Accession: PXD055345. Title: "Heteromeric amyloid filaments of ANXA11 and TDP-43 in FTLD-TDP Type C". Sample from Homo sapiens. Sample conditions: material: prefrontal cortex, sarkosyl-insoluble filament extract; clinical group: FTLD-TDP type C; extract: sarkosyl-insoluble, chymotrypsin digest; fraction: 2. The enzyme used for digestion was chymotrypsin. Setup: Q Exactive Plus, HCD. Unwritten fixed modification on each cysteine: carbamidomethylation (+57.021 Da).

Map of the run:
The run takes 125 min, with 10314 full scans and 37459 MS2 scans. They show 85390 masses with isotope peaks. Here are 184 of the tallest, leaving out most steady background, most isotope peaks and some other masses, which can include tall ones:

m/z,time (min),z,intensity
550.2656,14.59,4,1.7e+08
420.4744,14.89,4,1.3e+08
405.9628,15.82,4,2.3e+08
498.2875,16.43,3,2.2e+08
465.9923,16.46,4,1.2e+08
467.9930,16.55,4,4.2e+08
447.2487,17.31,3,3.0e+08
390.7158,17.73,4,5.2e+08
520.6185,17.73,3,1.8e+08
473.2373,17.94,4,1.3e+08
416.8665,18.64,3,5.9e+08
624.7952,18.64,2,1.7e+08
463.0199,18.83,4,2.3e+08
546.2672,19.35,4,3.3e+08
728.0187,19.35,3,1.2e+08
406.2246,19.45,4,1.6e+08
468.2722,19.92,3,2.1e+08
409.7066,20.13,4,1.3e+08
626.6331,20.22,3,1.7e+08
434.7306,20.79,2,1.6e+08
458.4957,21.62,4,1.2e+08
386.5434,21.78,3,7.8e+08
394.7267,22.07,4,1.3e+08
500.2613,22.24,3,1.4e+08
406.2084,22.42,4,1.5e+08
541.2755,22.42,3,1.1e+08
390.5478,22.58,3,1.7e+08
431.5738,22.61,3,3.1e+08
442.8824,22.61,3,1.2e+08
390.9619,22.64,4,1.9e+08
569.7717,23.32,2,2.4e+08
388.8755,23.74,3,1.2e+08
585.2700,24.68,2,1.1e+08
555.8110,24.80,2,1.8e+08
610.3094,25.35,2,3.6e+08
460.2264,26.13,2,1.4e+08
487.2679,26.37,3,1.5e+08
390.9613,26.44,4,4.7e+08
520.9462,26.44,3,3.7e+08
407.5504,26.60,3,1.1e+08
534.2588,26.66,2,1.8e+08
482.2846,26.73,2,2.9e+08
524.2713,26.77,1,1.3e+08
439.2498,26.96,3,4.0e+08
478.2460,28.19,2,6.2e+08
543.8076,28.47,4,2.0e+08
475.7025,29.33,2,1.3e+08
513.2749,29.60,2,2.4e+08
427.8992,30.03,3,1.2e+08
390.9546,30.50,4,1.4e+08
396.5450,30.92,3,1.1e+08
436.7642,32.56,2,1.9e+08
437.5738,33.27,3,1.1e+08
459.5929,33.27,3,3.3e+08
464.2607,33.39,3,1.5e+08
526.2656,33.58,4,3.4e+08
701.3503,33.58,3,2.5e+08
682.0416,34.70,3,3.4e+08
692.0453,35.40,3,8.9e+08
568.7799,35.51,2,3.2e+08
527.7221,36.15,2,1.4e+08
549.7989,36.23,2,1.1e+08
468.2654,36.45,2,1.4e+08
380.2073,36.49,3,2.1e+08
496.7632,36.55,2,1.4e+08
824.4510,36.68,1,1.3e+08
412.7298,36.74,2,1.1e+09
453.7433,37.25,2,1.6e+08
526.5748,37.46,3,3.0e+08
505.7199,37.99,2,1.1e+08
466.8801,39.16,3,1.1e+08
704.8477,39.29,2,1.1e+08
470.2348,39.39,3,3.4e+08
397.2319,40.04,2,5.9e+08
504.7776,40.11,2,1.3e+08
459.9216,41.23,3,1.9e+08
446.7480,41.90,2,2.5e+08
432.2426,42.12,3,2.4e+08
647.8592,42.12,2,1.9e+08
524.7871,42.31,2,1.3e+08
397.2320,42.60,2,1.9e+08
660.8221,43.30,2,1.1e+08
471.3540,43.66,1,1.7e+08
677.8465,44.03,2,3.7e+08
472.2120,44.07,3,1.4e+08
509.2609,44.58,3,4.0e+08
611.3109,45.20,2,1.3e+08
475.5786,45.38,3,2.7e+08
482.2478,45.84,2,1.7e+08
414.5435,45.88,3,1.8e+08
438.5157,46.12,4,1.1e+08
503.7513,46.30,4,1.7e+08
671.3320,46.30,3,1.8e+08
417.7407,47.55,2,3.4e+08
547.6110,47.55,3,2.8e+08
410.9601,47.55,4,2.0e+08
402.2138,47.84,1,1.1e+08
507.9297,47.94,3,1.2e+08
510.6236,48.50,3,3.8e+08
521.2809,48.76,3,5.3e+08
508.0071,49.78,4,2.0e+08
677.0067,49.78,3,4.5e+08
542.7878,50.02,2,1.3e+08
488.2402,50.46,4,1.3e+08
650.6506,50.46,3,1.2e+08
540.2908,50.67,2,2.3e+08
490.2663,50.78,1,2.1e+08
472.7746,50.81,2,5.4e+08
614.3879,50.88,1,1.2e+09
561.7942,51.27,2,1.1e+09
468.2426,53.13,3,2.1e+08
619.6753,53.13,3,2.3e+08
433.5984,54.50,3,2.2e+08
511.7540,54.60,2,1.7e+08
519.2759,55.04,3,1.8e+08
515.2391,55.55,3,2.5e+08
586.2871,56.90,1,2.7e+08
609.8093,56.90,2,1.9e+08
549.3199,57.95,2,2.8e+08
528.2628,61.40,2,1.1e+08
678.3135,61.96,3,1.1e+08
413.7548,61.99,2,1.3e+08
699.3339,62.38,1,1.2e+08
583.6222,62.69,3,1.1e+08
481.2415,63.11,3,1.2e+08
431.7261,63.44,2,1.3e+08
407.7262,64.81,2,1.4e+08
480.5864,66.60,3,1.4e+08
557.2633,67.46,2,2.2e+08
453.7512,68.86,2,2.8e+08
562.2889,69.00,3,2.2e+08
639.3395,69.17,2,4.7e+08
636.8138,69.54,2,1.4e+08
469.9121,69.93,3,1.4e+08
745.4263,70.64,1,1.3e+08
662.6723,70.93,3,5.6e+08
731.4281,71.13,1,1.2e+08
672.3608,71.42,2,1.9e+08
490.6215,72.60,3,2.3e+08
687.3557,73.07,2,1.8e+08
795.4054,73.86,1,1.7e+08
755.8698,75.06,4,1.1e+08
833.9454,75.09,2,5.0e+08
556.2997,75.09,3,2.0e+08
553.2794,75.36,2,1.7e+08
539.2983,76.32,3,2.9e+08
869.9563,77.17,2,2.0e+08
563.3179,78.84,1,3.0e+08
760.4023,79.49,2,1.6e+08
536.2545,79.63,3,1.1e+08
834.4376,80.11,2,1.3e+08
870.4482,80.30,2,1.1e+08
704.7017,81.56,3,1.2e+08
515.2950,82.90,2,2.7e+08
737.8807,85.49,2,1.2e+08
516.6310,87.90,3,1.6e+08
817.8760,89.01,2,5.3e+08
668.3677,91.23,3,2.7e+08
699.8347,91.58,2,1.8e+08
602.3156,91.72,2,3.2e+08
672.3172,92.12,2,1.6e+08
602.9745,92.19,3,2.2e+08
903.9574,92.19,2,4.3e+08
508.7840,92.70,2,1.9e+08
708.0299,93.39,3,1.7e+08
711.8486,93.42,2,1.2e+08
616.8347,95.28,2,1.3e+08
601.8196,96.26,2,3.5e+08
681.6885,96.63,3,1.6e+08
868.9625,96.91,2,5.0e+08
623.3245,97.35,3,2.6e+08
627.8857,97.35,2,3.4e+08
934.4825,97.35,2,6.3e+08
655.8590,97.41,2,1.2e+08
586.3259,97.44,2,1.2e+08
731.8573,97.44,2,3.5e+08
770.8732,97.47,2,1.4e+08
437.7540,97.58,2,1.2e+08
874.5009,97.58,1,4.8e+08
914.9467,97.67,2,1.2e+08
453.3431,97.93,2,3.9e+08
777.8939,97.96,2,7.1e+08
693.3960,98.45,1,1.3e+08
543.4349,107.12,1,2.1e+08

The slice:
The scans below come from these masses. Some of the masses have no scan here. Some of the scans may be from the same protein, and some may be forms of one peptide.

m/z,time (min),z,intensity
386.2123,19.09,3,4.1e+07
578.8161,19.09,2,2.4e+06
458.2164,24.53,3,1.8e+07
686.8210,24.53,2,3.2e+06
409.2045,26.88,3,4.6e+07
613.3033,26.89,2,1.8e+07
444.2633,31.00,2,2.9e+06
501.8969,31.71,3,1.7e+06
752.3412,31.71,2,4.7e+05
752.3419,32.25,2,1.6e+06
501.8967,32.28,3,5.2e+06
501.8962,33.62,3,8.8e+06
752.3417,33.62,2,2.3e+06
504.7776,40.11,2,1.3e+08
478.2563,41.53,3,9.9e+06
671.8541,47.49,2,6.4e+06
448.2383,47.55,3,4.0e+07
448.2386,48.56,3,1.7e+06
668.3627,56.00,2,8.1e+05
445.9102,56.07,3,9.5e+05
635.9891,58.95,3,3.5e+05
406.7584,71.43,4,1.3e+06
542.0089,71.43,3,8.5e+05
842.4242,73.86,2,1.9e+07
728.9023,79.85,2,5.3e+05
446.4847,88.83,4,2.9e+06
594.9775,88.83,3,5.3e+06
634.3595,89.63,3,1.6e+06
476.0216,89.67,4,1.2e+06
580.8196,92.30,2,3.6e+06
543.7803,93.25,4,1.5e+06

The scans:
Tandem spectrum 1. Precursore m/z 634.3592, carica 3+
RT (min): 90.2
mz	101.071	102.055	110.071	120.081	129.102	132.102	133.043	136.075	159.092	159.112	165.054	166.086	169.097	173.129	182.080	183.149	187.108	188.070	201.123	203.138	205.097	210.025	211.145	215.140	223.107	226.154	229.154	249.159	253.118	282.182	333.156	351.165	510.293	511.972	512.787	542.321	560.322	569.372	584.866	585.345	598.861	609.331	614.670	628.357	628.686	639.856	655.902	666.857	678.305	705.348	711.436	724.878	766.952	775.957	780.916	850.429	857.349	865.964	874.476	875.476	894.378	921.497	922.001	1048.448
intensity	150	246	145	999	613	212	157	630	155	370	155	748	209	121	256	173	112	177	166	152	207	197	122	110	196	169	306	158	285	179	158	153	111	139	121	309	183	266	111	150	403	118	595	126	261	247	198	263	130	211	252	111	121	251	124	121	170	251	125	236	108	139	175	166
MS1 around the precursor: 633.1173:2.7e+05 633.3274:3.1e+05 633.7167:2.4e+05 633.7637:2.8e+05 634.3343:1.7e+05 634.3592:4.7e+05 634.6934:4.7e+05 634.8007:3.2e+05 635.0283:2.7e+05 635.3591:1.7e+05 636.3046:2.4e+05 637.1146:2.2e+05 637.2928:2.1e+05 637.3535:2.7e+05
Candidate sequences:
1. K(me3)GIIDCVVRIPKEQGF	fair, 75%
2. something unlisted	speculative, 25%
Source protein: ADP/ATP translocase 1 (SLC25A4, P12235), if the peptide is right
Fragment annotation: 101.071 imm(Q), 102.055 imm(E), 120.081 imm(F), 133.043 imm(C(cam)), 166.086 y1, 205.097 y2-H2O, 211.145 b2-NH3, 223.107 y2, 333.156 y3-H2O, 351.165 y3, 542.321 b9^2+, 598.861 b10^2+, 628.357 p-H2O^3+, 628.686 p-NH3^3+, 666.857 y11^2+, 705.348 y6, 711.436 b12^2+, 766.952 b13-H2O^2+, 775.957 b13^2+, 780.916 y13^2+, 865.964 y15^2+

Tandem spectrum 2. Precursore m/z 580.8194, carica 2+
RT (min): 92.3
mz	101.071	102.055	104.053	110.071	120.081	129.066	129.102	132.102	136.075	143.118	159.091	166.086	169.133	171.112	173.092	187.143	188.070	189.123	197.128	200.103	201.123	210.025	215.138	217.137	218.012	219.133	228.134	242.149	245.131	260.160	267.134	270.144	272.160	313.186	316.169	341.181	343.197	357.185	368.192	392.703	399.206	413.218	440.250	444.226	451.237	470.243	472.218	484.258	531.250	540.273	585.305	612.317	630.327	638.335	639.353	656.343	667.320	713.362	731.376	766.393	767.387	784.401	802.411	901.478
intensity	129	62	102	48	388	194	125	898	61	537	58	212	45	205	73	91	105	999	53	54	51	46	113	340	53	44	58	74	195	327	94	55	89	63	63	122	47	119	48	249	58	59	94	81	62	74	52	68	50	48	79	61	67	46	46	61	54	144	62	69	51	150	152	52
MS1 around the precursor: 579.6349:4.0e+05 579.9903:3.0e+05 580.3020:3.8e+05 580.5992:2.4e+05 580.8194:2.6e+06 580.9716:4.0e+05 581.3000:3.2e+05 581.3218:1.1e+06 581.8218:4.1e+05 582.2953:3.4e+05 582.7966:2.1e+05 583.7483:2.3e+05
Candidate sequences:
1. MIAQSVTAVAGL	firm, 99%
Source protein: ADP/ATP translocase 1 (SLC25A4, P12235)
Fragment annotation: 101.071 imm(Q), 104.053 imm(M), 129.066 internal-AG, 132.102 y1, 171.112 y2-H2O, 173.092 internal-TA, 189.123 y2, 200.103 internal-AQ, 201.123 internal-VT, 217.137 a2, 228.134 internal-VAG, 242.149 y3-H2O, 245.131 b2, 260.160 y3, 272.160 internal-VTA, 313.186 internal-IAQ, 316.169 b3, 343.197 internal-TAVA, 444.226 b4, 612.317 b6-H2O, 630.327 b6, 713.362 b7-H2O, 731.376 b7, 784.401 b8-H2O, 802.411 b8, 901.478 b9

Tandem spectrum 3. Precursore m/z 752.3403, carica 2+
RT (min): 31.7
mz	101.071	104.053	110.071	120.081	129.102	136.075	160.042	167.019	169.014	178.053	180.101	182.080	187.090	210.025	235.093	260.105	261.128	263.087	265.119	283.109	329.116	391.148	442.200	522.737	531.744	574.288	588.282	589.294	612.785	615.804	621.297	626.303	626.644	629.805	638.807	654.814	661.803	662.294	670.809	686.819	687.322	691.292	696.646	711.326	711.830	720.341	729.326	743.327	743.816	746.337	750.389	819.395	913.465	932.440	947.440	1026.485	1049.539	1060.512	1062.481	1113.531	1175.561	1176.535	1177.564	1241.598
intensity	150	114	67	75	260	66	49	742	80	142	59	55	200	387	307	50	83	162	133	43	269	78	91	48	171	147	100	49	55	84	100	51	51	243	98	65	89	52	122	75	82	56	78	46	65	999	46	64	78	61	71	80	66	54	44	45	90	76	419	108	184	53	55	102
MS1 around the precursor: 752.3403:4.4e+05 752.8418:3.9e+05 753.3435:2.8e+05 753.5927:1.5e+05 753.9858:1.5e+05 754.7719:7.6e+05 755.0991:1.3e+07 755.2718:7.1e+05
Candidate sequences:
1. MMQSGRKGADIM(ox)Y	firm, 99%
Source protein: ADP/ATP translocase 1 (SLC25A4, P12235) (or a close relative)
Fragment annotation: 101.071 imm(Q), 104.053 imm(M), 136.075 imm(Y), 182.080 y1, 235.093 a2, 263.087 b2, 265.119 y2-CH4SO, 329.116 y2, 391.148 b3, 442.200 y3, 522.737 b10-H2O^2+, 531.744 b10^2+, 588.282 b11^2+, 612.785 y11-NH3^2+, 621.297 y11^2+, 661.803 b12^2+, 686.819 y12^2+, 687.322 y12^2+ iso1, 691.292 b6, 720.341 p-CH4SO^2+, 743.327 p-H2O^2+, 743.816 p-NH3^2+, 819.395 b7, 947.440 b9, 1026.485 y9, 1049.539 y10-CH4SO, 1062.481 b10, 1113.531 y10, 1175.561 b11, 1241.598 y11

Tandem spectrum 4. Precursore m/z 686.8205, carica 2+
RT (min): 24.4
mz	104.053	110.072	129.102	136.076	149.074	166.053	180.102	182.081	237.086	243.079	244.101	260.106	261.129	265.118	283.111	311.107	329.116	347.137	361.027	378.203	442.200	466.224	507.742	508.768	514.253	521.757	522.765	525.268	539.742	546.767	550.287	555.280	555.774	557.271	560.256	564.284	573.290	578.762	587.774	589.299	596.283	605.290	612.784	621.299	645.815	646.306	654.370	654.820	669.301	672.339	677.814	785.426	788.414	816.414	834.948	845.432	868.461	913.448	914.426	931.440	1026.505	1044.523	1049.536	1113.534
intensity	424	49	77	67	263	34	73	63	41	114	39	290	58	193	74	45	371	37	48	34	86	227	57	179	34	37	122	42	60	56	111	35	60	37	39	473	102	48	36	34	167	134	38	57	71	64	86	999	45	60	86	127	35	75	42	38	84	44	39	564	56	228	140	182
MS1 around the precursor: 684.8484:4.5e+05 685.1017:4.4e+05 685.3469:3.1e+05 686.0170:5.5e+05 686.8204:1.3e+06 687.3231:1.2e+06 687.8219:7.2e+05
Against scan 3, the neutral mass is about 131.04 Da lighter. Recurring here: that scan's y1, y2, y3, y9, y10 and y11^2+. Shifted by that mass, divided by the ion's charge: scan 3's b3 to 260.106 (b2 here), b6 to 560.256 (b5 here), b9 to 816.414 (b8 here), b10 to 931.440 (b9 here), b10^2+ to 466.224 (b9^2+ here).
Candidate sequences:
1. MQSGRKGADIM(ox)Y	firm, 99%
Source protein: ADP/ATP translocase 1 (SLC25A4, P12235) (or a close relative)
Fragment annotation: 104.053 imm(M), 136.076 imm(Y), 182.081 y1, 243.079 b2-NH3, 260.106 b2, 261.129 internal-IM(ox), 265.118 y2-CH4SO, 311.107 y2-H2O, 329.116 y2, 347.137 b3, 378.203 y3-CH4SO, 442.200 y3, 466.224 b9^2+, 514.253 b10-NH3^2+, 522.765 b10^2+, 525.268 y10-CH4SO^2+, 557.271 y10^2+, 560.256 b5, 587.774 b11-NH3^2+, 589.299 y11-CH4SO^2+, 596.283 b11^2+, 612.784 y11-NH3^2+, 621.299 y11^2+, 654.820 p-CH4SO^2+, 677.814 p-H2O^2+, 788.414 a8, 816.414 b8, 931.440 b9, 1026.505 y9, 1044.523 b10, 1049.536 y10-CH4SO, 1113.534 y10

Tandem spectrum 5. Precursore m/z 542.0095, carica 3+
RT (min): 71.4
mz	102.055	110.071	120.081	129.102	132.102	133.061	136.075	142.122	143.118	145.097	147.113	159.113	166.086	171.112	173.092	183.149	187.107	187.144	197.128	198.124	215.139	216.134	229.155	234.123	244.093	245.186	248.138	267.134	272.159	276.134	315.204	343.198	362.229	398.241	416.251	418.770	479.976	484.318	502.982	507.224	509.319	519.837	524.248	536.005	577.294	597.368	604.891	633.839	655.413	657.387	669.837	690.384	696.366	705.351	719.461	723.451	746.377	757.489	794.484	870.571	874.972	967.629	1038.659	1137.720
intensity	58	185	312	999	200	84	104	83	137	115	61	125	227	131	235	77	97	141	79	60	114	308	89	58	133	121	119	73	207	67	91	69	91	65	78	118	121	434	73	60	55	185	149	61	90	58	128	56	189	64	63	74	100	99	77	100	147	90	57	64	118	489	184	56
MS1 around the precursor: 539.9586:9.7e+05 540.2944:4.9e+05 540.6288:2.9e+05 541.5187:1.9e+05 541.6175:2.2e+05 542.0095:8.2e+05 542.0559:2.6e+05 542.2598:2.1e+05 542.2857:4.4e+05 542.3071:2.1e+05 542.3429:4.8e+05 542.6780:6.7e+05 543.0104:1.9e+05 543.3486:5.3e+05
Candidate sequences:
1. VSKTAVAPIERVKLL	firm, 99%
Source protein: ADP/ATP translocase 1 (SLC25A4, P12235) (or a close relative)
Fragment annotation: 102.055 imm(E), 132.102 y1, 159.113 a2, 187.107 b2, 187.144 y3^2+, 245.186 y2, 272.159 internal-TAV, 315.204 b3, 343.198 internal-TAVA, 398.241 b4-H2O, 416.251 b4, 479.976 y13^3+, 484.318 y8^2+, 519.837 y9^2+, 536.005 p-H2O^3+, 604.891 y11^2+, 655.413 y12^2+, 657.387 b7, 719.461 y13^2+, 723.451 internal-PIERVK, 757.489 y6, 870.571 y7, 967.629 y8, 1038.659 y9

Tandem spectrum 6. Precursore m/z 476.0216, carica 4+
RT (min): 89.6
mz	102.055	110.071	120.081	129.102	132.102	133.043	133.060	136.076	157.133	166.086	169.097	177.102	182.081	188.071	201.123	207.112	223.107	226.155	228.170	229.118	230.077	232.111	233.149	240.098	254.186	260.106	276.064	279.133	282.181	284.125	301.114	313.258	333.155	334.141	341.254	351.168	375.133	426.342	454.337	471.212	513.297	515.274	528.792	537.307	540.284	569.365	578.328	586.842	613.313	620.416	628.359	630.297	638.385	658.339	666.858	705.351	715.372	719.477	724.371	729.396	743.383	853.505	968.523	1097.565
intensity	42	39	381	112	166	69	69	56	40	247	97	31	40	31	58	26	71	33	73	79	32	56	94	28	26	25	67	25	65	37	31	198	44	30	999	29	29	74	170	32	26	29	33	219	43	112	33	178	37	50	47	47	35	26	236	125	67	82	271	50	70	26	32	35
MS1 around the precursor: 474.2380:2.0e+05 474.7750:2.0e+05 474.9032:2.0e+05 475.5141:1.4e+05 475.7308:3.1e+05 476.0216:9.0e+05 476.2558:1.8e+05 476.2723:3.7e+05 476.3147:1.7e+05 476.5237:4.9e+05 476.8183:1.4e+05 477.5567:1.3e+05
Candidate sequences:
1. K(me3)GIIDCVVRIPKEQGF	fair, 70%
2. something unlisted	speculative, 30%
Source protein: ADP/ATP translocase 1 (SLC25A4, P12235), if the peptide is right
Fragment annotation: 102.055 imm(E), 120.081 imm(F), 133.043 imm(C(cam)), 166.086 y1, 201.123 internal-ID-CO, 223.107 y2, 226.155 internal-PK, 228.170 b2, 229.118 internal-ID, 232.111 internal-CV-CO, 260.106 internal-CV, 276.064 internal-DC, 313.258 a3, 333.155 y3-H2O, 334.141 y3-NH3, 341.254 b3, 351.168 y3, 375.133 internal-DCV, 426.342 a4, 454.337 b4, 515.274 internal-CVVR, 528.792 y9-NH3^2+, 537.307 y9^2+, 569.365 b5, 578.328 y10-NH3^2+, 586.842 y10^2+, 638.385 b11-H2O^2+, 658.339 y11-NH3^2+, 666.858 y11^2+, 705.351 y6, 715.372 y12-H2O^2+, 724.371 y12^2+, 729.396 b6

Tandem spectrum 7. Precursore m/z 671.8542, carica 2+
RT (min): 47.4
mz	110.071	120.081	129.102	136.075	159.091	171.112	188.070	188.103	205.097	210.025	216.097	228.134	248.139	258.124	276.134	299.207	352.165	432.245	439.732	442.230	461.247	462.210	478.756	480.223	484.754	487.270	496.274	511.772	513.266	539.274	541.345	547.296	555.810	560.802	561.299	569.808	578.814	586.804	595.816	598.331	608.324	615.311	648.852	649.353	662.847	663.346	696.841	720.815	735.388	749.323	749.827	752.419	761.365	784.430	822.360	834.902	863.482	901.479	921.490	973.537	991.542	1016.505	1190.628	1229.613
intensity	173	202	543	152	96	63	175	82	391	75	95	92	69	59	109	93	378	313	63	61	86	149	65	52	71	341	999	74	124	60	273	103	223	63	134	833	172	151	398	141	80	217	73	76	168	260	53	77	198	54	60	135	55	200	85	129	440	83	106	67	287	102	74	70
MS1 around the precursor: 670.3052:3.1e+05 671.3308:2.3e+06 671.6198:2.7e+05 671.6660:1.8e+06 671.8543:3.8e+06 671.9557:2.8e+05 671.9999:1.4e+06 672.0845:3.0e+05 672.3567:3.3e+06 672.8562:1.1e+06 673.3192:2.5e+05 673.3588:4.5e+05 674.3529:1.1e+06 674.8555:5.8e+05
Candidate sequences:
1. LGGVDRHKQFW	firm, 99%
Source protein: ADP/ATP translocase 1 (SLC25A4, P12235)
Fragment annotation: 110.071 imm(H), 120.081 imm(F), 159.091 imm(W), 171.112 b2, 205.097 y1, 228.134 b3, 248.139 internal-QF-CO, 276.134 internal-QF, 352.165 y2, 432.245 b8^2+, 442.230 b5, 462.210 y3-H2O, 480.223 y3, 487.270 b9-H2O^2+, 496.274 b9^2+, 560.802 b10-H2O^2+, 561.299 b10-NH3^2+, 569.808 b10^2+, 586.804 y9^2+, 598.331 b6, 608.324 y4, 615.311 y10^2+, 662.847 p-H2O^2+, 663.346 p-NH3^2+, 735.388 b7, 863.482 b8, 901.479 y6, 973.537 b9-H2O, 991.542 b9, 1016.505 y7, 1229.613 y10
Apparently also in the isolation window: NTKFESDPATHNEPGVRL (3+, m/z 671.33): 216.097 b2, 541.345 y5, 784.430 y7, 822.360 b7, 921.490 y8, 1190.628 y11

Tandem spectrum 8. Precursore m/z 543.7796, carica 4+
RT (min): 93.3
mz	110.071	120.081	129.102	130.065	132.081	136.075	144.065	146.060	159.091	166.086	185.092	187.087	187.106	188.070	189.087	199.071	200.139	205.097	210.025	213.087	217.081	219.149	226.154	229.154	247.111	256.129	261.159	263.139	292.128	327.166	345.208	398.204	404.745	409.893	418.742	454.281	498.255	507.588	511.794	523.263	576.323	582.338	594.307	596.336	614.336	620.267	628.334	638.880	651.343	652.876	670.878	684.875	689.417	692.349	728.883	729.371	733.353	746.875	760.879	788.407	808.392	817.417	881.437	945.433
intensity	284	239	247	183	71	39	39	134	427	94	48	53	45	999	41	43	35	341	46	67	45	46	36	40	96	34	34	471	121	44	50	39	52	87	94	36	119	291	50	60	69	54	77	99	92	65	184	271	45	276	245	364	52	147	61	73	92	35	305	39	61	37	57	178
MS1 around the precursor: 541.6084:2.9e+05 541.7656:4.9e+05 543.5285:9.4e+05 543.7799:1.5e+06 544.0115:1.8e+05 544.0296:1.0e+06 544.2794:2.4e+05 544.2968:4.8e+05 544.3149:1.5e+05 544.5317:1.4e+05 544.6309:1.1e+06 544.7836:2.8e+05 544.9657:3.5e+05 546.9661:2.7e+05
Candidate sequences:
1. DTAKGM(ox)LPDPKNVHIFVSW via the M+1 peak	firm, 99%
Source protein: ADP/ATP translocase 1 (SLC25A4, P12235)
Fragment annotation: 110.071 imm(H), 120.081 imm(F), 159.091 imm(W), 187.087 y1-H2O, 189.087 a2, 199.071 b2-H2O, 205.097 y1, 217.081 b2, 292.128 y2, 398.204 b4-H2O, 507.588 b14^3+, 576.323 internal-PKNVH, 594.307 b16^3+, 620.267 b6, 651.343 y5, 692.349 b13^2+, 733.353 b7, 760.879 b14^2+, 788.407 y6, 817.417 b15^2+, 881.437 b9-CH4SO, 945.433 b9

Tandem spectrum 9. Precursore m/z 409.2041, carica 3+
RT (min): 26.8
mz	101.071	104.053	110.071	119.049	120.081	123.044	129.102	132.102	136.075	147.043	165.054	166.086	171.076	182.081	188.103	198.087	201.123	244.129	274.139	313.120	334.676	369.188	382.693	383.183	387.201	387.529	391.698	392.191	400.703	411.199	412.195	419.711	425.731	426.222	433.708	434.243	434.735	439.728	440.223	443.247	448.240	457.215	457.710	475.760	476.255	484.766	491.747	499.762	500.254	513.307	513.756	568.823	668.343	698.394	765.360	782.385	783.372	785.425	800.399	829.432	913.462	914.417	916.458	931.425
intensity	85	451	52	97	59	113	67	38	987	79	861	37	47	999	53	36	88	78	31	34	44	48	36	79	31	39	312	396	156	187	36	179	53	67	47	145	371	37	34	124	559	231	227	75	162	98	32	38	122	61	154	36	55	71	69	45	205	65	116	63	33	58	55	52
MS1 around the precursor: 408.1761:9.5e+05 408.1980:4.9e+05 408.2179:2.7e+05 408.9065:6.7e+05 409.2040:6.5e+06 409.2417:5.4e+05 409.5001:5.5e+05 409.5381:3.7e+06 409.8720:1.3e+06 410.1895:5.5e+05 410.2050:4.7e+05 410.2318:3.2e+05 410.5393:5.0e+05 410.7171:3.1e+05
Candidate sequences:
1. QSGRKGADIMY	good, 85%
2. something unlisted	speculative, 15%
Source protein: ADP/ATP translocase 1 (SLC25A4, P12235) (or a close relative)
Fragment annotation: 101.071 a1, 104.053 imm(M), 136.075 imm(Y), 182.081 y1, 188.103 a2, 198.087 b2-H2O, 313.120 y2, 334.676 b7-NH3^2+, 391.698 b8-H2O^2+, 392.191 b8-NH3^2+, 400.703 b8^2+, 412.195 b4-NH3, 448.240 b9-H2O^2+, 513.756 b10-H2O^2+, 668.343 b7-NH3, 782.385 b8-H2O, 783.372 b8-NH3, 800.399 b8

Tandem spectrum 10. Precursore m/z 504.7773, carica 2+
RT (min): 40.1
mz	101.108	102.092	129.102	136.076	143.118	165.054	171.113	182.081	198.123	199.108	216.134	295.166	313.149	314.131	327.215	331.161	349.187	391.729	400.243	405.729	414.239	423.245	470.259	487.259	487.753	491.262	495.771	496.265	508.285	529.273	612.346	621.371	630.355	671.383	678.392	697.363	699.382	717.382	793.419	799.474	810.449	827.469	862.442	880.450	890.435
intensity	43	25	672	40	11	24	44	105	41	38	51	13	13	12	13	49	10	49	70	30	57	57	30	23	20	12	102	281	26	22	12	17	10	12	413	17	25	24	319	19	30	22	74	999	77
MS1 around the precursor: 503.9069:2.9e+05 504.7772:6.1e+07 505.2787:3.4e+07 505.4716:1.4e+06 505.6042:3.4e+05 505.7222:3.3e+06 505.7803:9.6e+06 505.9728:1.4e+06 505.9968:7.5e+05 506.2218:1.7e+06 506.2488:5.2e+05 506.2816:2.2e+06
Candidate sequences:
1. KSDGLRGLY	tentative, 50%
2. KSDGIRGLY	tentative, 50%
Mass alone cannot separate the I and L versions.
Source protein: ADP/ATP translocase 1 (SLC25A4, P12235) (or a close relative)
Fragment annotation (top candidate): 101.108 a1, 136.076 imm(Y), 143.118 internal-GL-CO, 171.113 internal-GL, 182.081 y1, 198.123 b2-H2O, 199.108 b2-NH3, 216.134 b2, 295.166 y2, 313.149 b3-H2O, 314.131 b3-NH3, 327.215 internal-GLR, 331.161 b3, 349.187 b7-NH3^2+, 405.729 b8-NH3^2+, 414.239 b8^2+, 491.262 y4-NH3, 495.771 p-H2O^2+, 496.265 p-NH3^2+, 508.285 y4, 621.371 y5, 678.392 y6, 697.363 b7-NH3, 793.419 y7, 799.474 a8, 810.449 b8-NH3, 827.469 b8, 862.442 y8-H2O, 880.450 y8

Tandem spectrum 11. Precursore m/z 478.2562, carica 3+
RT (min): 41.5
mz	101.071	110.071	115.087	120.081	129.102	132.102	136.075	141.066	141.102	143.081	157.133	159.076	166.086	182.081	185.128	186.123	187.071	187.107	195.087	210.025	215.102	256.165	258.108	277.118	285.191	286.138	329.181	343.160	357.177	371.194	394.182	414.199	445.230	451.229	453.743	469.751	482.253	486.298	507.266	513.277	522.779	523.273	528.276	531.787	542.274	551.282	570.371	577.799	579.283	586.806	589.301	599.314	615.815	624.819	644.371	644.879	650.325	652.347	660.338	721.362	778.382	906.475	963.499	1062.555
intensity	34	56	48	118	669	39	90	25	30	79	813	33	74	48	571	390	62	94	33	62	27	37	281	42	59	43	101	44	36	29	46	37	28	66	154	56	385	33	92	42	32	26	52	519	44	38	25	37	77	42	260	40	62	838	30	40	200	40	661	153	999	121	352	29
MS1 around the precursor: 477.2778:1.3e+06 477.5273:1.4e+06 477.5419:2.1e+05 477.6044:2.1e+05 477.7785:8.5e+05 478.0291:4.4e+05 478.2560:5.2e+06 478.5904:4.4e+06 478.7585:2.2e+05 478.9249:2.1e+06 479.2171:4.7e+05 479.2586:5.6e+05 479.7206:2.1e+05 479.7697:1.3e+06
Candidate sequences:
1. LAADVGKGAAQREF	firm, 99%
Source protein: ADP/ATP translocase 1 (SLC25A4, P12235)
Fragment annotation: 101.071 imm(Q), 115.087 internal-AA-CO, 120.081 imm(F), 143.081 internal-AA, 157.133 a2, 159.076 internal-AD-CO, 166.086 y1, 185.128 b2, 186.123 internal-GK, 187.071 internal-AD, 187.107 internal-DV-CO, 215.102 internal-DV, 256.165 b3, 258.108 internal-AAD, 277.118 y2-H2O, 285.191 internal-VGK, 286.138 internal-ADV, 343.160 internal-ADVG, 357.177 internal-AADV, 371.194 b4, 445.230 y8-NH3^2+, 451.229 y3, 453.743 y8^2+, 482.253 y9^2+, 522.779 y10-H2O^2+, 523.273 y10-NH3^2+, 531.787 y10^2+, 579.283 y4, 589.301 y11^2+, 615.815 y12-H2O^2+, 624.819 y12^2+, 650.325 y5, 660.338 y13^2+, 721.362 y6, 778.382 y7, 906.475 y8, 963.499 y9

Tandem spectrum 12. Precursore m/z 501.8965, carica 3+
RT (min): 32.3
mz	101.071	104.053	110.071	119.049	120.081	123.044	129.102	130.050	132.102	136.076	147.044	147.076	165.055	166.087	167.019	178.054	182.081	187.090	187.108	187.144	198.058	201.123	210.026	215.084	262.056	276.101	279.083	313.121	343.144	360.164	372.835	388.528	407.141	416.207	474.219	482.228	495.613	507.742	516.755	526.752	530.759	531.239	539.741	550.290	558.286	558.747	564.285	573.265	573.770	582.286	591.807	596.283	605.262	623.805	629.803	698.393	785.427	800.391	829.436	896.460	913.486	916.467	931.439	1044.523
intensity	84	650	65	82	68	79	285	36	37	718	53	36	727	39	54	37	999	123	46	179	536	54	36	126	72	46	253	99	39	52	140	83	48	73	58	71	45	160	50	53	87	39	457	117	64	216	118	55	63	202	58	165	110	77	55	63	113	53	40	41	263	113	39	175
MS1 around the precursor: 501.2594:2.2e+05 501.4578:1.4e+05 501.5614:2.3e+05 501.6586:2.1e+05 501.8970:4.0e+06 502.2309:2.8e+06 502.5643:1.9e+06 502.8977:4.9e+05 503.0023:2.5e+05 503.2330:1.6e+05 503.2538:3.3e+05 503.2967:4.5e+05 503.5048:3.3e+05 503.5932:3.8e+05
Relative to scan 9, the neutral mass is about 278.08 Da heavier. Recurring here: scan 9's y1 and y2. Moved by the same mass, divided by the ion's charge: scan 9's b8^2+ to 539.741 (b10^2+ here).
Candidate sequences:
1. MM(ox)QSGRKGADIMY	tentative, 60%
2. M(ox)MQSGRKGADIMY	tentative, 40%
The peaks do not settle the modification site.
Source protein: ADP/ATP translocase 1 (SLC25A4, P12235) (or a close relative)
Fragment annotation (top candidate): 101.071 imm(Q), 104.053 imm(M), 136.076 imm(Y), 182.081 y1, 215.084 b2-CH4SO, 279.083 b2, 313.121 y2, 343.144 b3-CH4SO, 407.141 b3, 482.228 b9^2+, 539.741 b10^2+, 596.283 b11^2+

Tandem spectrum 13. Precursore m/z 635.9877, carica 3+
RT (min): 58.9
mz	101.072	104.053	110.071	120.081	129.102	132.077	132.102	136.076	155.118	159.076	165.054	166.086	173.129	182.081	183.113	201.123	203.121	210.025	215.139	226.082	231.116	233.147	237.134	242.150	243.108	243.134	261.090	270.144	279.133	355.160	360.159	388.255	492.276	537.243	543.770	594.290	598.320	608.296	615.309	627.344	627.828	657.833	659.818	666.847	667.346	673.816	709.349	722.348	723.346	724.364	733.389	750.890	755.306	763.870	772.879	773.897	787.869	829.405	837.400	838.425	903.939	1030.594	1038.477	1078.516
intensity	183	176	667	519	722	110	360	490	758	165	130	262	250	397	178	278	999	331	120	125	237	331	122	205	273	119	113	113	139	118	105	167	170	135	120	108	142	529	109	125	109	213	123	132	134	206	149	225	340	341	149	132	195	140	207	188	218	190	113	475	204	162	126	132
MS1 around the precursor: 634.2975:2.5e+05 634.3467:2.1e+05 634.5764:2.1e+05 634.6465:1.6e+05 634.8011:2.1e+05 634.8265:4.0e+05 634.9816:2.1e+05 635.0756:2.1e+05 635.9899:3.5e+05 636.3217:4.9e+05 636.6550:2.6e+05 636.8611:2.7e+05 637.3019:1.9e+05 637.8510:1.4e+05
Candidate sequences:
1. VMEVDHDRQVVHVETL	firm, 99%
Source protein: Ankyrin repeat domain-containing protein 13D (ANKRD13D, Q6ZTN6)
Fragment annotation: 101.072 imm(Q), 104.053 imm(M), 110.071 imm(H), 132.102 y1, 203.121 a2, 215.139 y2-H2O, 231.116 b2, 233.147 y2, 360.159 b3, 598.320 y5, 657.833 y11-H2O^2+, 666.847 y11^2+, 667.346 y11^2+ iso1, 723.346 b12^2+, 724.364 y12^2+, 763.870 b13-H2O^2+, 772.879 b13^2+, 773.897 y13^2+, 829.405 y14-H2O^2+, 837.400 b14^2+, 838.425 y14^2+, 903.939 y15^2+

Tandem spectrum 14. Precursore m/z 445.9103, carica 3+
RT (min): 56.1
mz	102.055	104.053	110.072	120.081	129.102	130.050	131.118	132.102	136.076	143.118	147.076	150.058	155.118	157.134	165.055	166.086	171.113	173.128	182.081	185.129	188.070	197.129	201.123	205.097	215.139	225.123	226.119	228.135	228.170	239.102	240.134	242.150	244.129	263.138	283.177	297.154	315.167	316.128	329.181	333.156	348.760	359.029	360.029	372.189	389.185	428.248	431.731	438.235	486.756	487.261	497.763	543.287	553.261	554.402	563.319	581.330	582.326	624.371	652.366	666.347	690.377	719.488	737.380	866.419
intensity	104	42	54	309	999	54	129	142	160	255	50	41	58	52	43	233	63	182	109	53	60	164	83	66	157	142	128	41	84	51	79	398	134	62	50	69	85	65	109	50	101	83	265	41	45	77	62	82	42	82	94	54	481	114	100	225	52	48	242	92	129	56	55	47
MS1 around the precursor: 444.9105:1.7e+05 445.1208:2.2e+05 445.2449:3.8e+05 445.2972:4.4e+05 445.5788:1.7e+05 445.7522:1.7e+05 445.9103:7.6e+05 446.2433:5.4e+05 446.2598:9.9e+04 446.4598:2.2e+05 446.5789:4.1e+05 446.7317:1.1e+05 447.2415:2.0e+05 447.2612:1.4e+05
Candidate sequences:
1. ELVKEAIDKAGY	firm, 99%
Source protein: Gamma-enolase (ENO2, P09104)
Fragment annotation: 102.055 a1, 136.076 imm(Y), 182.081 y1, 215.139 a2, 225.123 b2-H2O, 239.102 y2, 315.167 internal-DKA, 329.181 internal-KEA, 372.189 internal-DKAG, 428.248 internal-VKEA, 438.235 y4, 497.763 y9^2+, 553.261 y5, 581.330 b5-H2O, 652.366 b6-H2O, 666.347 y6, 737.380 y7, 866.419 y8

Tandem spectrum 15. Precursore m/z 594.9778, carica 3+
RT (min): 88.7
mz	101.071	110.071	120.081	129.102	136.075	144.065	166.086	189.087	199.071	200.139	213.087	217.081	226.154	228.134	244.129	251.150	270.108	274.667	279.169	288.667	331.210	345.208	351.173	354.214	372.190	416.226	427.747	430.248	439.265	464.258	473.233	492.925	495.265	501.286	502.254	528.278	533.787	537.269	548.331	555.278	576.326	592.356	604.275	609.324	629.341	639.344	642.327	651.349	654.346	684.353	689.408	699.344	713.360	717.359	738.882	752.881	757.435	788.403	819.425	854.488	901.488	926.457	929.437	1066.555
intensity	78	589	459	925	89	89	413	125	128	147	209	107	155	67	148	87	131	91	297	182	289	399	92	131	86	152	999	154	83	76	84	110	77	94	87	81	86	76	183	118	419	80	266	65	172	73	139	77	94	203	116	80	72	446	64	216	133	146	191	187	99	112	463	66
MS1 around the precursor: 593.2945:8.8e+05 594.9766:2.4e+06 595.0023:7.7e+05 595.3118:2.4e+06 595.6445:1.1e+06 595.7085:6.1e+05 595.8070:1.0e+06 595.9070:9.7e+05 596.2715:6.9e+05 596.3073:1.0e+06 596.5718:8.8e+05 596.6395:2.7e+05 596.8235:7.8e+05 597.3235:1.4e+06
Candidate sequences:
1. DTAKGMLPDPKNVHIF	firm, 99%
Source protein: ADP/ATP translocase 1 (SLC25A4, P12235)
Fragment annotation: 110.071 imm(H), 120.081 imm(F), 166.086 y1, 189.087 a2, 199.071 b2-H2O, 200.139 internal-AK, 213.087 internal-PD, 217.081 b2, 226.154 internal-PK, 251.150 internal-HI, 270.108 b3-H2O, 279.169 y2, 416.226 y3, 427.747 y7^2+, 430.248 internal-KGML, 439.265 internal-PKNV, 464.258 internal-NVHI, 473.233 b5, 533.787 y9^2+, 576.326 internal-PKNVH, 604.275 b6, 629.341 y5, 651.349 internal-PDPKNV, 684.353 b13^2+, 689.408 internal-PKNVHI, 699.344 b7-H2O, 717.359 b7, 752.881 b14^2+, 757.435 y6, 854.488 y7, 929.437 b9
Apparently also in the isolation window: SGVQPGIGTEVF (2+, m/z 595.81): 244.129 b3, 372.190 b4, 639.344 b7, 819.425 y8, 926.457 b10

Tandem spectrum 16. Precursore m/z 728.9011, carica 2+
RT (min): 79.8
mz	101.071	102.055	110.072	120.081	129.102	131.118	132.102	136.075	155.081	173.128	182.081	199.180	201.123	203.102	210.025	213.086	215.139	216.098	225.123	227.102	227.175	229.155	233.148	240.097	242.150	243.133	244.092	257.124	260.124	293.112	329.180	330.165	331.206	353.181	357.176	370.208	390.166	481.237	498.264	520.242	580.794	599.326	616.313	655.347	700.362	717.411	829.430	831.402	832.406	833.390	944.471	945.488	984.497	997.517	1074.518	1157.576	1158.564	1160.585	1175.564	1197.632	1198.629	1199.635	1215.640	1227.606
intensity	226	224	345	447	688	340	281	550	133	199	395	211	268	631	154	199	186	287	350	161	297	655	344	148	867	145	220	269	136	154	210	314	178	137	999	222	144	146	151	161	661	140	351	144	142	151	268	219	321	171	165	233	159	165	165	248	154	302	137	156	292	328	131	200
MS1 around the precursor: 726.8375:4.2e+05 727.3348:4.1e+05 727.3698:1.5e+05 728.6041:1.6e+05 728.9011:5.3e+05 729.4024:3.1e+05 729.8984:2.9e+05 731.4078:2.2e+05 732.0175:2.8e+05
Candidate sequences:
1. IQQQLEKELNTL	firm, 99%
Source protein: Signal recognition particle receptor subunit beta (SRPRB, Q9Y5M8)
Fragment annotation: 101.071 imm(Q), 102.055 imm(E), 132.102 y1, 215.139 y2-H2O, 225.123 b2-NH3, 233.148 y2, 242.150 b2, 329.180 y3-H2O, 330.165 y3-NH3, 353.181 b3-NH3, 357.176 internal-ELN, 370.208 b3, 481.237 b4-NH3, 498.264 b4, 599.326 y10-H2O^2+, 717.411 y6, 829.430 y7-NH3, 997.517 b8, 1197.632 y10-H2O, 1198.629 y10-NH3, 1199.635 y10-NH3 iso1, 1215.640 y10

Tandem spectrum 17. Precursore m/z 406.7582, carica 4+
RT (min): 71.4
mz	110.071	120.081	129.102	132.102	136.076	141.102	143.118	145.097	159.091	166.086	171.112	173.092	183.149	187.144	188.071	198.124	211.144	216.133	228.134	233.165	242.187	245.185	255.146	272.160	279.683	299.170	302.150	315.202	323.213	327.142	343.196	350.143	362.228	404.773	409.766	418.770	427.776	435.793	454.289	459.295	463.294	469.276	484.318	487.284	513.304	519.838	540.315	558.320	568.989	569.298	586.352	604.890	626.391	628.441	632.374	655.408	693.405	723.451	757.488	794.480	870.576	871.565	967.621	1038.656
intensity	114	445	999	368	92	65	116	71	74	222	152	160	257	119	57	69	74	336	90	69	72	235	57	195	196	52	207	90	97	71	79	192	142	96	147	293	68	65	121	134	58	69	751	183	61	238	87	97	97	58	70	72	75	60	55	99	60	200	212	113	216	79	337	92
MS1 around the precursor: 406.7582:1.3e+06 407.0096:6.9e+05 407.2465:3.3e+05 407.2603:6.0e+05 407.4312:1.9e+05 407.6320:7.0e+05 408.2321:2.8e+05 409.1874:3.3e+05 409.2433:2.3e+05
The same neutral mass as scan 5, in a different charge state and at about the same time. Recurring here: scan 5's y6, y7, y8, y8^2+, y9, y9^2+, y11^2+ and y12^2+.
Candidate sequences:
1. VSKTAVAPIERVKLL	firm, 99%
Source protein: ADP/ATP translocase 1 (SLC25A4, P12235) (or a close relative)
Fragment annotation: 132.102 y1, 187.144 y3^2+, 245.185 y2, 272.160 internal-TAV, 315.202 b3, 323.213 y8^3+, 343.196 internal-TAVA, 435.793 y7^2+, 459.295 a5, 469.276 b5-H2O, 484.318 y8^2+, 487.284 b5, 519.838 y9^2+, 586.352 b6, 604.890 y11^2+, 628.441 y5, 655.408 y12^2+, 723.451 internal-PIERVK, 757.488 y6, 870.576 y7, 967.621 y8, 1038.656 y9

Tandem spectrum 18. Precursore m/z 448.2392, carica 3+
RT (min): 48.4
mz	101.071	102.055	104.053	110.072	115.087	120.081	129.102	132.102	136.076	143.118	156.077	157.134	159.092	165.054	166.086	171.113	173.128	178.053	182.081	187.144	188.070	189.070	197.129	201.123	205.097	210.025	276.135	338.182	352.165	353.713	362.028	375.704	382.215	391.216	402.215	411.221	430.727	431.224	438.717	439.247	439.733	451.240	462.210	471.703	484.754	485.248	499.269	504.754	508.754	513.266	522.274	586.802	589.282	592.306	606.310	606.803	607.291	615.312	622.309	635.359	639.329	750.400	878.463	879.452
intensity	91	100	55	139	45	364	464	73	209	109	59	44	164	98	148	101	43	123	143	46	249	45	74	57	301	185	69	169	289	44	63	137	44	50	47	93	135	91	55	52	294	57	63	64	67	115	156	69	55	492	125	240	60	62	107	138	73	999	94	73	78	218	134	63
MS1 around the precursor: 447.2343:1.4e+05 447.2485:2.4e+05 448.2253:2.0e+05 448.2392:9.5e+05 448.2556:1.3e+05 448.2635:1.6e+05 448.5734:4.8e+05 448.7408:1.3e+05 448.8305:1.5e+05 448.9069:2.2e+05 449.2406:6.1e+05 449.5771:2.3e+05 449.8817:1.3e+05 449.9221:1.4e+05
Same neutral mass as scan 7, at another charge. Recurring here: scan 7's b2, y1, y2, y9^2+ and y10^2+.
Candidate sequences:
1. LGGVDRHKQFW	firm, 99%
Source protein: ADP/ATP translocase 1 (SLC25A4, P12235)
Fragment annotation: 101.071 imm(Q), 110.072 imm(H), 120.081 imm(F), 143.118 a2, 159.092 imm(W), 171.113 b2, 205.097 y1, 352.165 y2, 451.240 y6^2+, 462.210 y3-H2O, 508.754 y7^2+, 586.802 y9^2+, 606.310 y10-H2O^2+, 606.803 y10-NH3^2+, 615.312 y10^2+

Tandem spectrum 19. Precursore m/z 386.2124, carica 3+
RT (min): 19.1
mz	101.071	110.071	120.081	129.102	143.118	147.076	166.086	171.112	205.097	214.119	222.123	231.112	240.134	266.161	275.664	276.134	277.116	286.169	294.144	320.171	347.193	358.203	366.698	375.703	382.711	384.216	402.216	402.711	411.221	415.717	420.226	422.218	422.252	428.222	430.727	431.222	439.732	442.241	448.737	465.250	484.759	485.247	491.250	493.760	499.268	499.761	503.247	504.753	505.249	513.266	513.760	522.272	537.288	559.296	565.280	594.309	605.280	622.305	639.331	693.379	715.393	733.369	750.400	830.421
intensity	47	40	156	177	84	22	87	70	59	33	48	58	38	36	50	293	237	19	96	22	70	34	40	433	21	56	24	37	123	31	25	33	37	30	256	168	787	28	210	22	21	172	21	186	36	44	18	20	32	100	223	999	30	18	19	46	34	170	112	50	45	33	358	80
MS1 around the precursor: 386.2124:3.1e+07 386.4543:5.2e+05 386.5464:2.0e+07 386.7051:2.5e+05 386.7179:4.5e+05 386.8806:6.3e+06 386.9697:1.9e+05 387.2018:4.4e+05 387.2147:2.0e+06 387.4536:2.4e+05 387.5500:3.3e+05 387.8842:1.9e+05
Relative to scan 7, this peptide measures about 186.08 Da lighter. Recurring here: scan 7's b2. Moved by the same mass, divided by the ion's charge: that scan's y2 to 166.086 (y1 here), y3 to 294.144 (y2 here), y6 to 715.393 (y5 here), y7 to 830.421 (y6 here), y9^2+ to 493.760 (y8^2+ here).
Candidate sequences:
1. LGGVDRHKQF	firm, 99%
Source protein: ADP/ATP translocase 1 (SLC25A4, P12235)
Fragment annotation: 101.071 imm(Q), 110.071 imm(H), 120.081 imm(F), 143.118 a2, 166.086 y1, 171.112 b2, 214.119 internal-GGV, 276.134 y2-H2O, 277.116 y2-NH3, 294.144 y2, 358.203 y5^2+, 415.717 y6^2+, 428.222 internal-GVDR, 465.250 y7^2+, 484.759 y8-H2O^2+, 485.247 y8-NH3^2+, 493.760 y8^2+, 513.266 y9-H2O^2+, 513.760 y9-NH3^2+, 522.272 y9^2+, 537.288 internal-DRHK, 559.296 y4, 715.393 y5, 830.421 y6

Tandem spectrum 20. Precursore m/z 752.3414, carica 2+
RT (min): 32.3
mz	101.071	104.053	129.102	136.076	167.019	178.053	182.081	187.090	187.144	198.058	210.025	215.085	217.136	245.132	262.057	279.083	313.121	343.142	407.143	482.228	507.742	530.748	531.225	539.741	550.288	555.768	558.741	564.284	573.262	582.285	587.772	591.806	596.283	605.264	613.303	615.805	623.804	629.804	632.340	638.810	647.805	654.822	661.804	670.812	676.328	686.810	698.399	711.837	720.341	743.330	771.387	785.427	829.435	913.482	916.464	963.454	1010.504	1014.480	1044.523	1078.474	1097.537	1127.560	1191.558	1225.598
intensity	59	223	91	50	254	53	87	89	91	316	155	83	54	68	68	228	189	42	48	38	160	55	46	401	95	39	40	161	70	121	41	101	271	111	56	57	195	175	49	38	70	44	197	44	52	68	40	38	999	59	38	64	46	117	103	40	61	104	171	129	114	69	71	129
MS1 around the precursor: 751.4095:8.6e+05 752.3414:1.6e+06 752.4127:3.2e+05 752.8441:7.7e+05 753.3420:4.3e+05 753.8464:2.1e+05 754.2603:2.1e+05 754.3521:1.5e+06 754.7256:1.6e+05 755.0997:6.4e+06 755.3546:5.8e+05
Against scan 9, the neutral mass is about 278.08 Da heavier. Shared peaks include scan 9's y1 and y2. Moved by the same mass, divided by the ion's charge: that scan's b8 to 1078.474 (b10 here), b8^2+ to 539.741 (b10^2+ here).
Candidate sequences:
1. MM(ox)QSGRKGADIMY	good, 85%
2. M(ox)MQSGRKGADIMY	speculative, 10%
The peaks do not settle the modification site.
Source protein: ADP/ATP translocase 1 (SLC25A4, P12235) (or a close relative)
Fragment annotation (top candidate): 101.071 imm(Q), 104.053 imm(M), 136.076 imm(Y), 182.081 y1, 215.085 b2-CH4SO, 279.083 b2, 313.121 y2, 343.142 b3-CH4SO, 407.143 b3, 482.228 b9^2+, 531.225 b10-NH3^2+, 539.741 b10^2+, 587.772 b11-NH3^2+, 596.283 b11^2+, 613.303 y11^2+, 661.804 b12^2+, 720.341 p-CH4SO^2+, 743.330 p-H2O^2+, 771.387 b7-CH4SO, 963.454 b9, 1010.504 y9, 1014.480 b10-CH4SO, 1078.474 b10, 1097.537 y10, 1127.560 b11-CH4SO, 1191.558 b11, 1225.598 y11

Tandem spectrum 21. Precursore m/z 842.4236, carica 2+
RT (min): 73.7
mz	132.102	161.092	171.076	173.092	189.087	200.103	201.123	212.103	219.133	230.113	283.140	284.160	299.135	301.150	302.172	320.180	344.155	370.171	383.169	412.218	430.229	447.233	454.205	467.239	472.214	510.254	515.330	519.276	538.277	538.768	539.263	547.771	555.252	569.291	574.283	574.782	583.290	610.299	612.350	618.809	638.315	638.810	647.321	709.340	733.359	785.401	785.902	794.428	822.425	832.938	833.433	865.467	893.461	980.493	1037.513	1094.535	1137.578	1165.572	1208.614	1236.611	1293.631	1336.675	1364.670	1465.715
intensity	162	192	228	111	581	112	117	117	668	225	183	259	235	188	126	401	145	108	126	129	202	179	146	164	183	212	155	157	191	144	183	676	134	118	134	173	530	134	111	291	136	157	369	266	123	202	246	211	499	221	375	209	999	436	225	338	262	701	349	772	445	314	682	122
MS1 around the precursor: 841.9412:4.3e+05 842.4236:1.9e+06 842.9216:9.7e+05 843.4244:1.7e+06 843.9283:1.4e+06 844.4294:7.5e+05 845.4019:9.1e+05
Candidate sequences:
1. RYFAGNLASGGAAGATSL	firm, 98%
Source protein: ADP/ATP translocase 1 (SLC25A4, P12235) (or a close relative)
Fragment annotation: 132.102 y1, 161.092 internal-TS-CO, 171.076 internal-TS-H2O, 173.092 internal-AT, 189.087 internal-TS, 200.103 internal-GAA, 201.123 y2-H2O, 212.103 internal-GAT-H2O, 219.133 y2, 230.113 internal-GAT, 301.150 internal-AGAT, 302.172 y3-H2O, 320.180 y3, 430.229 y5-H2O, 467.239 b3, 510.254 b10-H2O^2+, 519.276 y6, 538.277 b4, 538.768 b11-H2O^2+, 539.263 b11-NH3^2+, 547.771 b11^2+, 574.283 b12-H2O^2+, 574.782 b12-NH3^2+, 583.290 b12^2+, 610.299 b13-NH3^2+, 618.809 b13^2+, 638.315 b14-H2O^2+, 638.810 b14-NH3^2+, 647.321 b14^2+, 709.340 b6, 733.359 b16^2+, 794.428 a7, 822.425 b7, 865.467 a8, 893.461 b8, 980.493 b9, 1037.513 b10, 1094.535 b11, 1137.578 a12, 1165.572 b12, 1208.614 a13, 1236.611 b13, 1293.631 b14, 1336.675 a15, 1364.670 b15, 1465.715 b16

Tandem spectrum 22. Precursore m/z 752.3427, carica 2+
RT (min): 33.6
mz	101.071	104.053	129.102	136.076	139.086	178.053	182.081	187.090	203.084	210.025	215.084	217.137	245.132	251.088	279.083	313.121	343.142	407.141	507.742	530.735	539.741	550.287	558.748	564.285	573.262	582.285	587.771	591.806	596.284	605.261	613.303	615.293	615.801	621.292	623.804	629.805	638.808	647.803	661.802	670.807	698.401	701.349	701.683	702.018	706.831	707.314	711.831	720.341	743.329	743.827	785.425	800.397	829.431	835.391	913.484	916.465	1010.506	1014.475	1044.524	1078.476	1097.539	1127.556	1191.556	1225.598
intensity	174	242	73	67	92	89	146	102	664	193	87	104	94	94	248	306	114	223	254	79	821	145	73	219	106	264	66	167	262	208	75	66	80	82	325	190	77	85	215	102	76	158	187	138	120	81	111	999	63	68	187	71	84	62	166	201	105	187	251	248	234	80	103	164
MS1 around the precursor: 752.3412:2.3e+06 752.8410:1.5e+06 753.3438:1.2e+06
The same precursor as scan 20. A modification may sit on another residue here, which would move the fragments between the two sites. Shared peaks include that scan's b11^2+, b12^2+, y1, y2, y9, y10, y11 and y11^2+.
Candidate sequences:
1. M(ox)MQSGRKGADIMY	tentative, 60%
2. MM(ox)QSGRKGADIMY	tentative, 40%
The peaks do not settle the modification site.
Source protein: ADP/ATP translocase 1 (SLC25A4, P12235) (or a close relative)
Fragment annotation (top candidate): 101.071 imm(Q), 104.053 imm(M), 136.076 imm(Y), 182.081 y1, 215.084 b2-CH4SO, 251.088 a2, 279.083 b2, 313.121 y2, 343.142 b3-CH4SO, 407.141 b3, 530.735 b10-H2O^2+, 539.741 b10^2+, 587.771 b11-NH3^2+, 596.284 b11^2+, 613.303 y11^2+, 661.802 b12^2+, 720.341 p-CH4SO^2+, 743.329 p-H2O^2+, 743.827 p-NH3^2+, 835.391 b7, 1010.506 y9, 1014.475 b10-CH4SO, 1078.476 b10, 1097.539 y10, 1127.556 b11-CH4SO, 1191.556 b11, 1225.598 y11

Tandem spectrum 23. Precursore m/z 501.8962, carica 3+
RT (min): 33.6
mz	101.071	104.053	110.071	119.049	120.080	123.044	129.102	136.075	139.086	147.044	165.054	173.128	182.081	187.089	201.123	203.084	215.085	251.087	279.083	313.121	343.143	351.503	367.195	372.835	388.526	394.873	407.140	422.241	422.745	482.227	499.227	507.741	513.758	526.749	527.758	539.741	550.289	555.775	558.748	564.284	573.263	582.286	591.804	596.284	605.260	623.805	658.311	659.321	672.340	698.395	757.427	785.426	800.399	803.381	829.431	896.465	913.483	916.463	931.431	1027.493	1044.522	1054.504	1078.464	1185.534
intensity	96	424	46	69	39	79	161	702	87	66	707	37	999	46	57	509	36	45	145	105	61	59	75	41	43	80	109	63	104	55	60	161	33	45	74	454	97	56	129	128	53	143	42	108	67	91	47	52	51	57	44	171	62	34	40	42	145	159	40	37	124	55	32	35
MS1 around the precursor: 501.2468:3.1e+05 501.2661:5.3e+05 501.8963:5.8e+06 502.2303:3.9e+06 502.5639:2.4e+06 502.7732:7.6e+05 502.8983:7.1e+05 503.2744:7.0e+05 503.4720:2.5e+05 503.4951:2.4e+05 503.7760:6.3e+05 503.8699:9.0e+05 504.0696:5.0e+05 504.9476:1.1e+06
Same neutral mass as scan 20, at another charge. A modification may sit on another residue here, which would move the fragments between the two sites. The peaks in common include that scan's b2, b3, b9^2+, b10, b10^2+, b11^2+, y1 and y2.
Candidate sequences:
1. M(ox)MQSGRKGADIMY	tentative, 60%
2. MM(ox)QSGRKGADIMY	speculative, 35%
The peaks do not settle the modification site.
Source protein: ADP/ATP translocase 1 (SLC25A4, P12235) (or a close relative)
Fragment annotation (top candidate): 101.071 imm(Q), 104.053 imm(M), 136.075 imm(Y), 182.081 y1, 215.085 b2-CH4SO, 251.087 a2, 279.083 b2, 313.121 y2, 343.143 b3-CH4SO, 407.140 b3, 482.227 b9^2+, 539.741 b10^2+, 596.284 b11^2+, 1078.464 b10

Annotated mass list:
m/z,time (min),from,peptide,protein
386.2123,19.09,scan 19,LGGVDRHKQF,SLC25A4
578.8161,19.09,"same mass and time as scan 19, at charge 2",LGGVDRHKQF,SLC25A4
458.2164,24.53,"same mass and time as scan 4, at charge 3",MQSGRKGADIM(ox)Y,SLC25A4 (or a close relative)
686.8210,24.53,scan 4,MQSGRKGADIM(ox)Y,SLC25A4 (or a close relative)
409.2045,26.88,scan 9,QSGRKGADIMY,SLC25A4 (or a close relative)
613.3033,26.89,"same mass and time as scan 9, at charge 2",QSGRKGADIMY,SLC25A4 (or a close relative)
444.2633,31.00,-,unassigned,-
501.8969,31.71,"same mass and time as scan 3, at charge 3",MMQSGRKGADIM(ox)Y,SLC25A4 (or a close relative)
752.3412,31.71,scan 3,MMQSGRKGADIM(ox)Y,SLC25A4 (or a close relative)
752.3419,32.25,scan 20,MM(ox)QSGRKGADIMY (site uncertain),SLC25A4 (or a close relative)
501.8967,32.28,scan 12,MM(ox)QSGRKGADIMY (site uncertain),SLC25A4 (or a close relative)
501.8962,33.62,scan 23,M(ox)MQSGRKGADIMY (site uncertain),SLC25A4 (or a close relative)
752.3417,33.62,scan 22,M(ox)MQSGRKGADIMY (site uncertain),SLC25A4 (or a close relative)
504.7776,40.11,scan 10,KSDGLRGLY (I or L uncertain),SLC25A4 (or a close relative)
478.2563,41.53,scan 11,LAADVGKGAAQREF,SLC25A4
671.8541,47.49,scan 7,LGGVDRHKQFW,SLC25A4
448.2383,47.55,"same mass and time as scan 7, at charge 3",LGGVDRHKQFW,SLC25A4
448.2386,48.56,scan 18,LGGVDRHKQFW,SLC25A4
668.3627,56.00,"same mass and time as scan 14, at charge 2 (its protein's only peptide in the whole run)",ELVKEAIDKAGY,ENO2 (rests on one peptide)
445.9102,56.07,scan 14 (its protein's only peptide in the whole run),ELVKEAIDKAGY,ENO2 (rests on one peptide)
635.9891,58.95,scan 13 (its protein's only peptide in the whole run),VMEVDHDRQVVHVETL,ANKRD13D (rests on one peptide)
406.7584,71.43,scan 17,VSKTAVAPIERVKLL,SLC25A4 (or a close relative)
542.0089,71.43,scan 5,VSKTAVAPIERVKLL,SLC25A4 (or a close relative)
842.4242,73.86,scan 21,RYFAGNLASGGAAGATSL,SLC25A4 (or a close relative)
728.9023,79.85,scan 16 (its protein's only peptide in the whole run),IQQQLEKELNTL,SRPRB (rests on one peptide)
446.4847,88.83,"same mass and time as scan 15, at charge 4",DTAKGMLPDPKNVHIF,SLC25A4
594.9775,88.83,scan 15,DTAKGMLPDPKNVHIF,SLC25A4
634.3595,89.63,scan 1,K(me3)GIIDCVVRIPKEQGF (uncertain),"SLC25A4, if the peptide is right"
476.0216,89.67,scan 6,K(me3)GIIDCVVRIPKEQGF (uncertain),"SLC25A4, if the peptide is right"
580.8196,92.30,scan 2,MIAQSVTAVAGL,SLC25A4
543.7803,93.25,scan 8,DTAKGM(ox)LPDPKNVHIFVSW via the M+1 peak,SLC25A4

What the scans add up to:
- Scans 2, 3, 4, 5, 7, 8, 9, 10, 11, 12, 15, 17, 18, 19, 20, 21, 22 and 23: 12 peptides of ADP/ATP translocase 1 (SLC25A4, P12235). These scans cover residues 21-35, 100-128, 141-154, 166-174, 196-226 and 239-251 of its 298 residues. 6 of the peptides could also come from a close relative. Scans 1 and 6 may belong here too.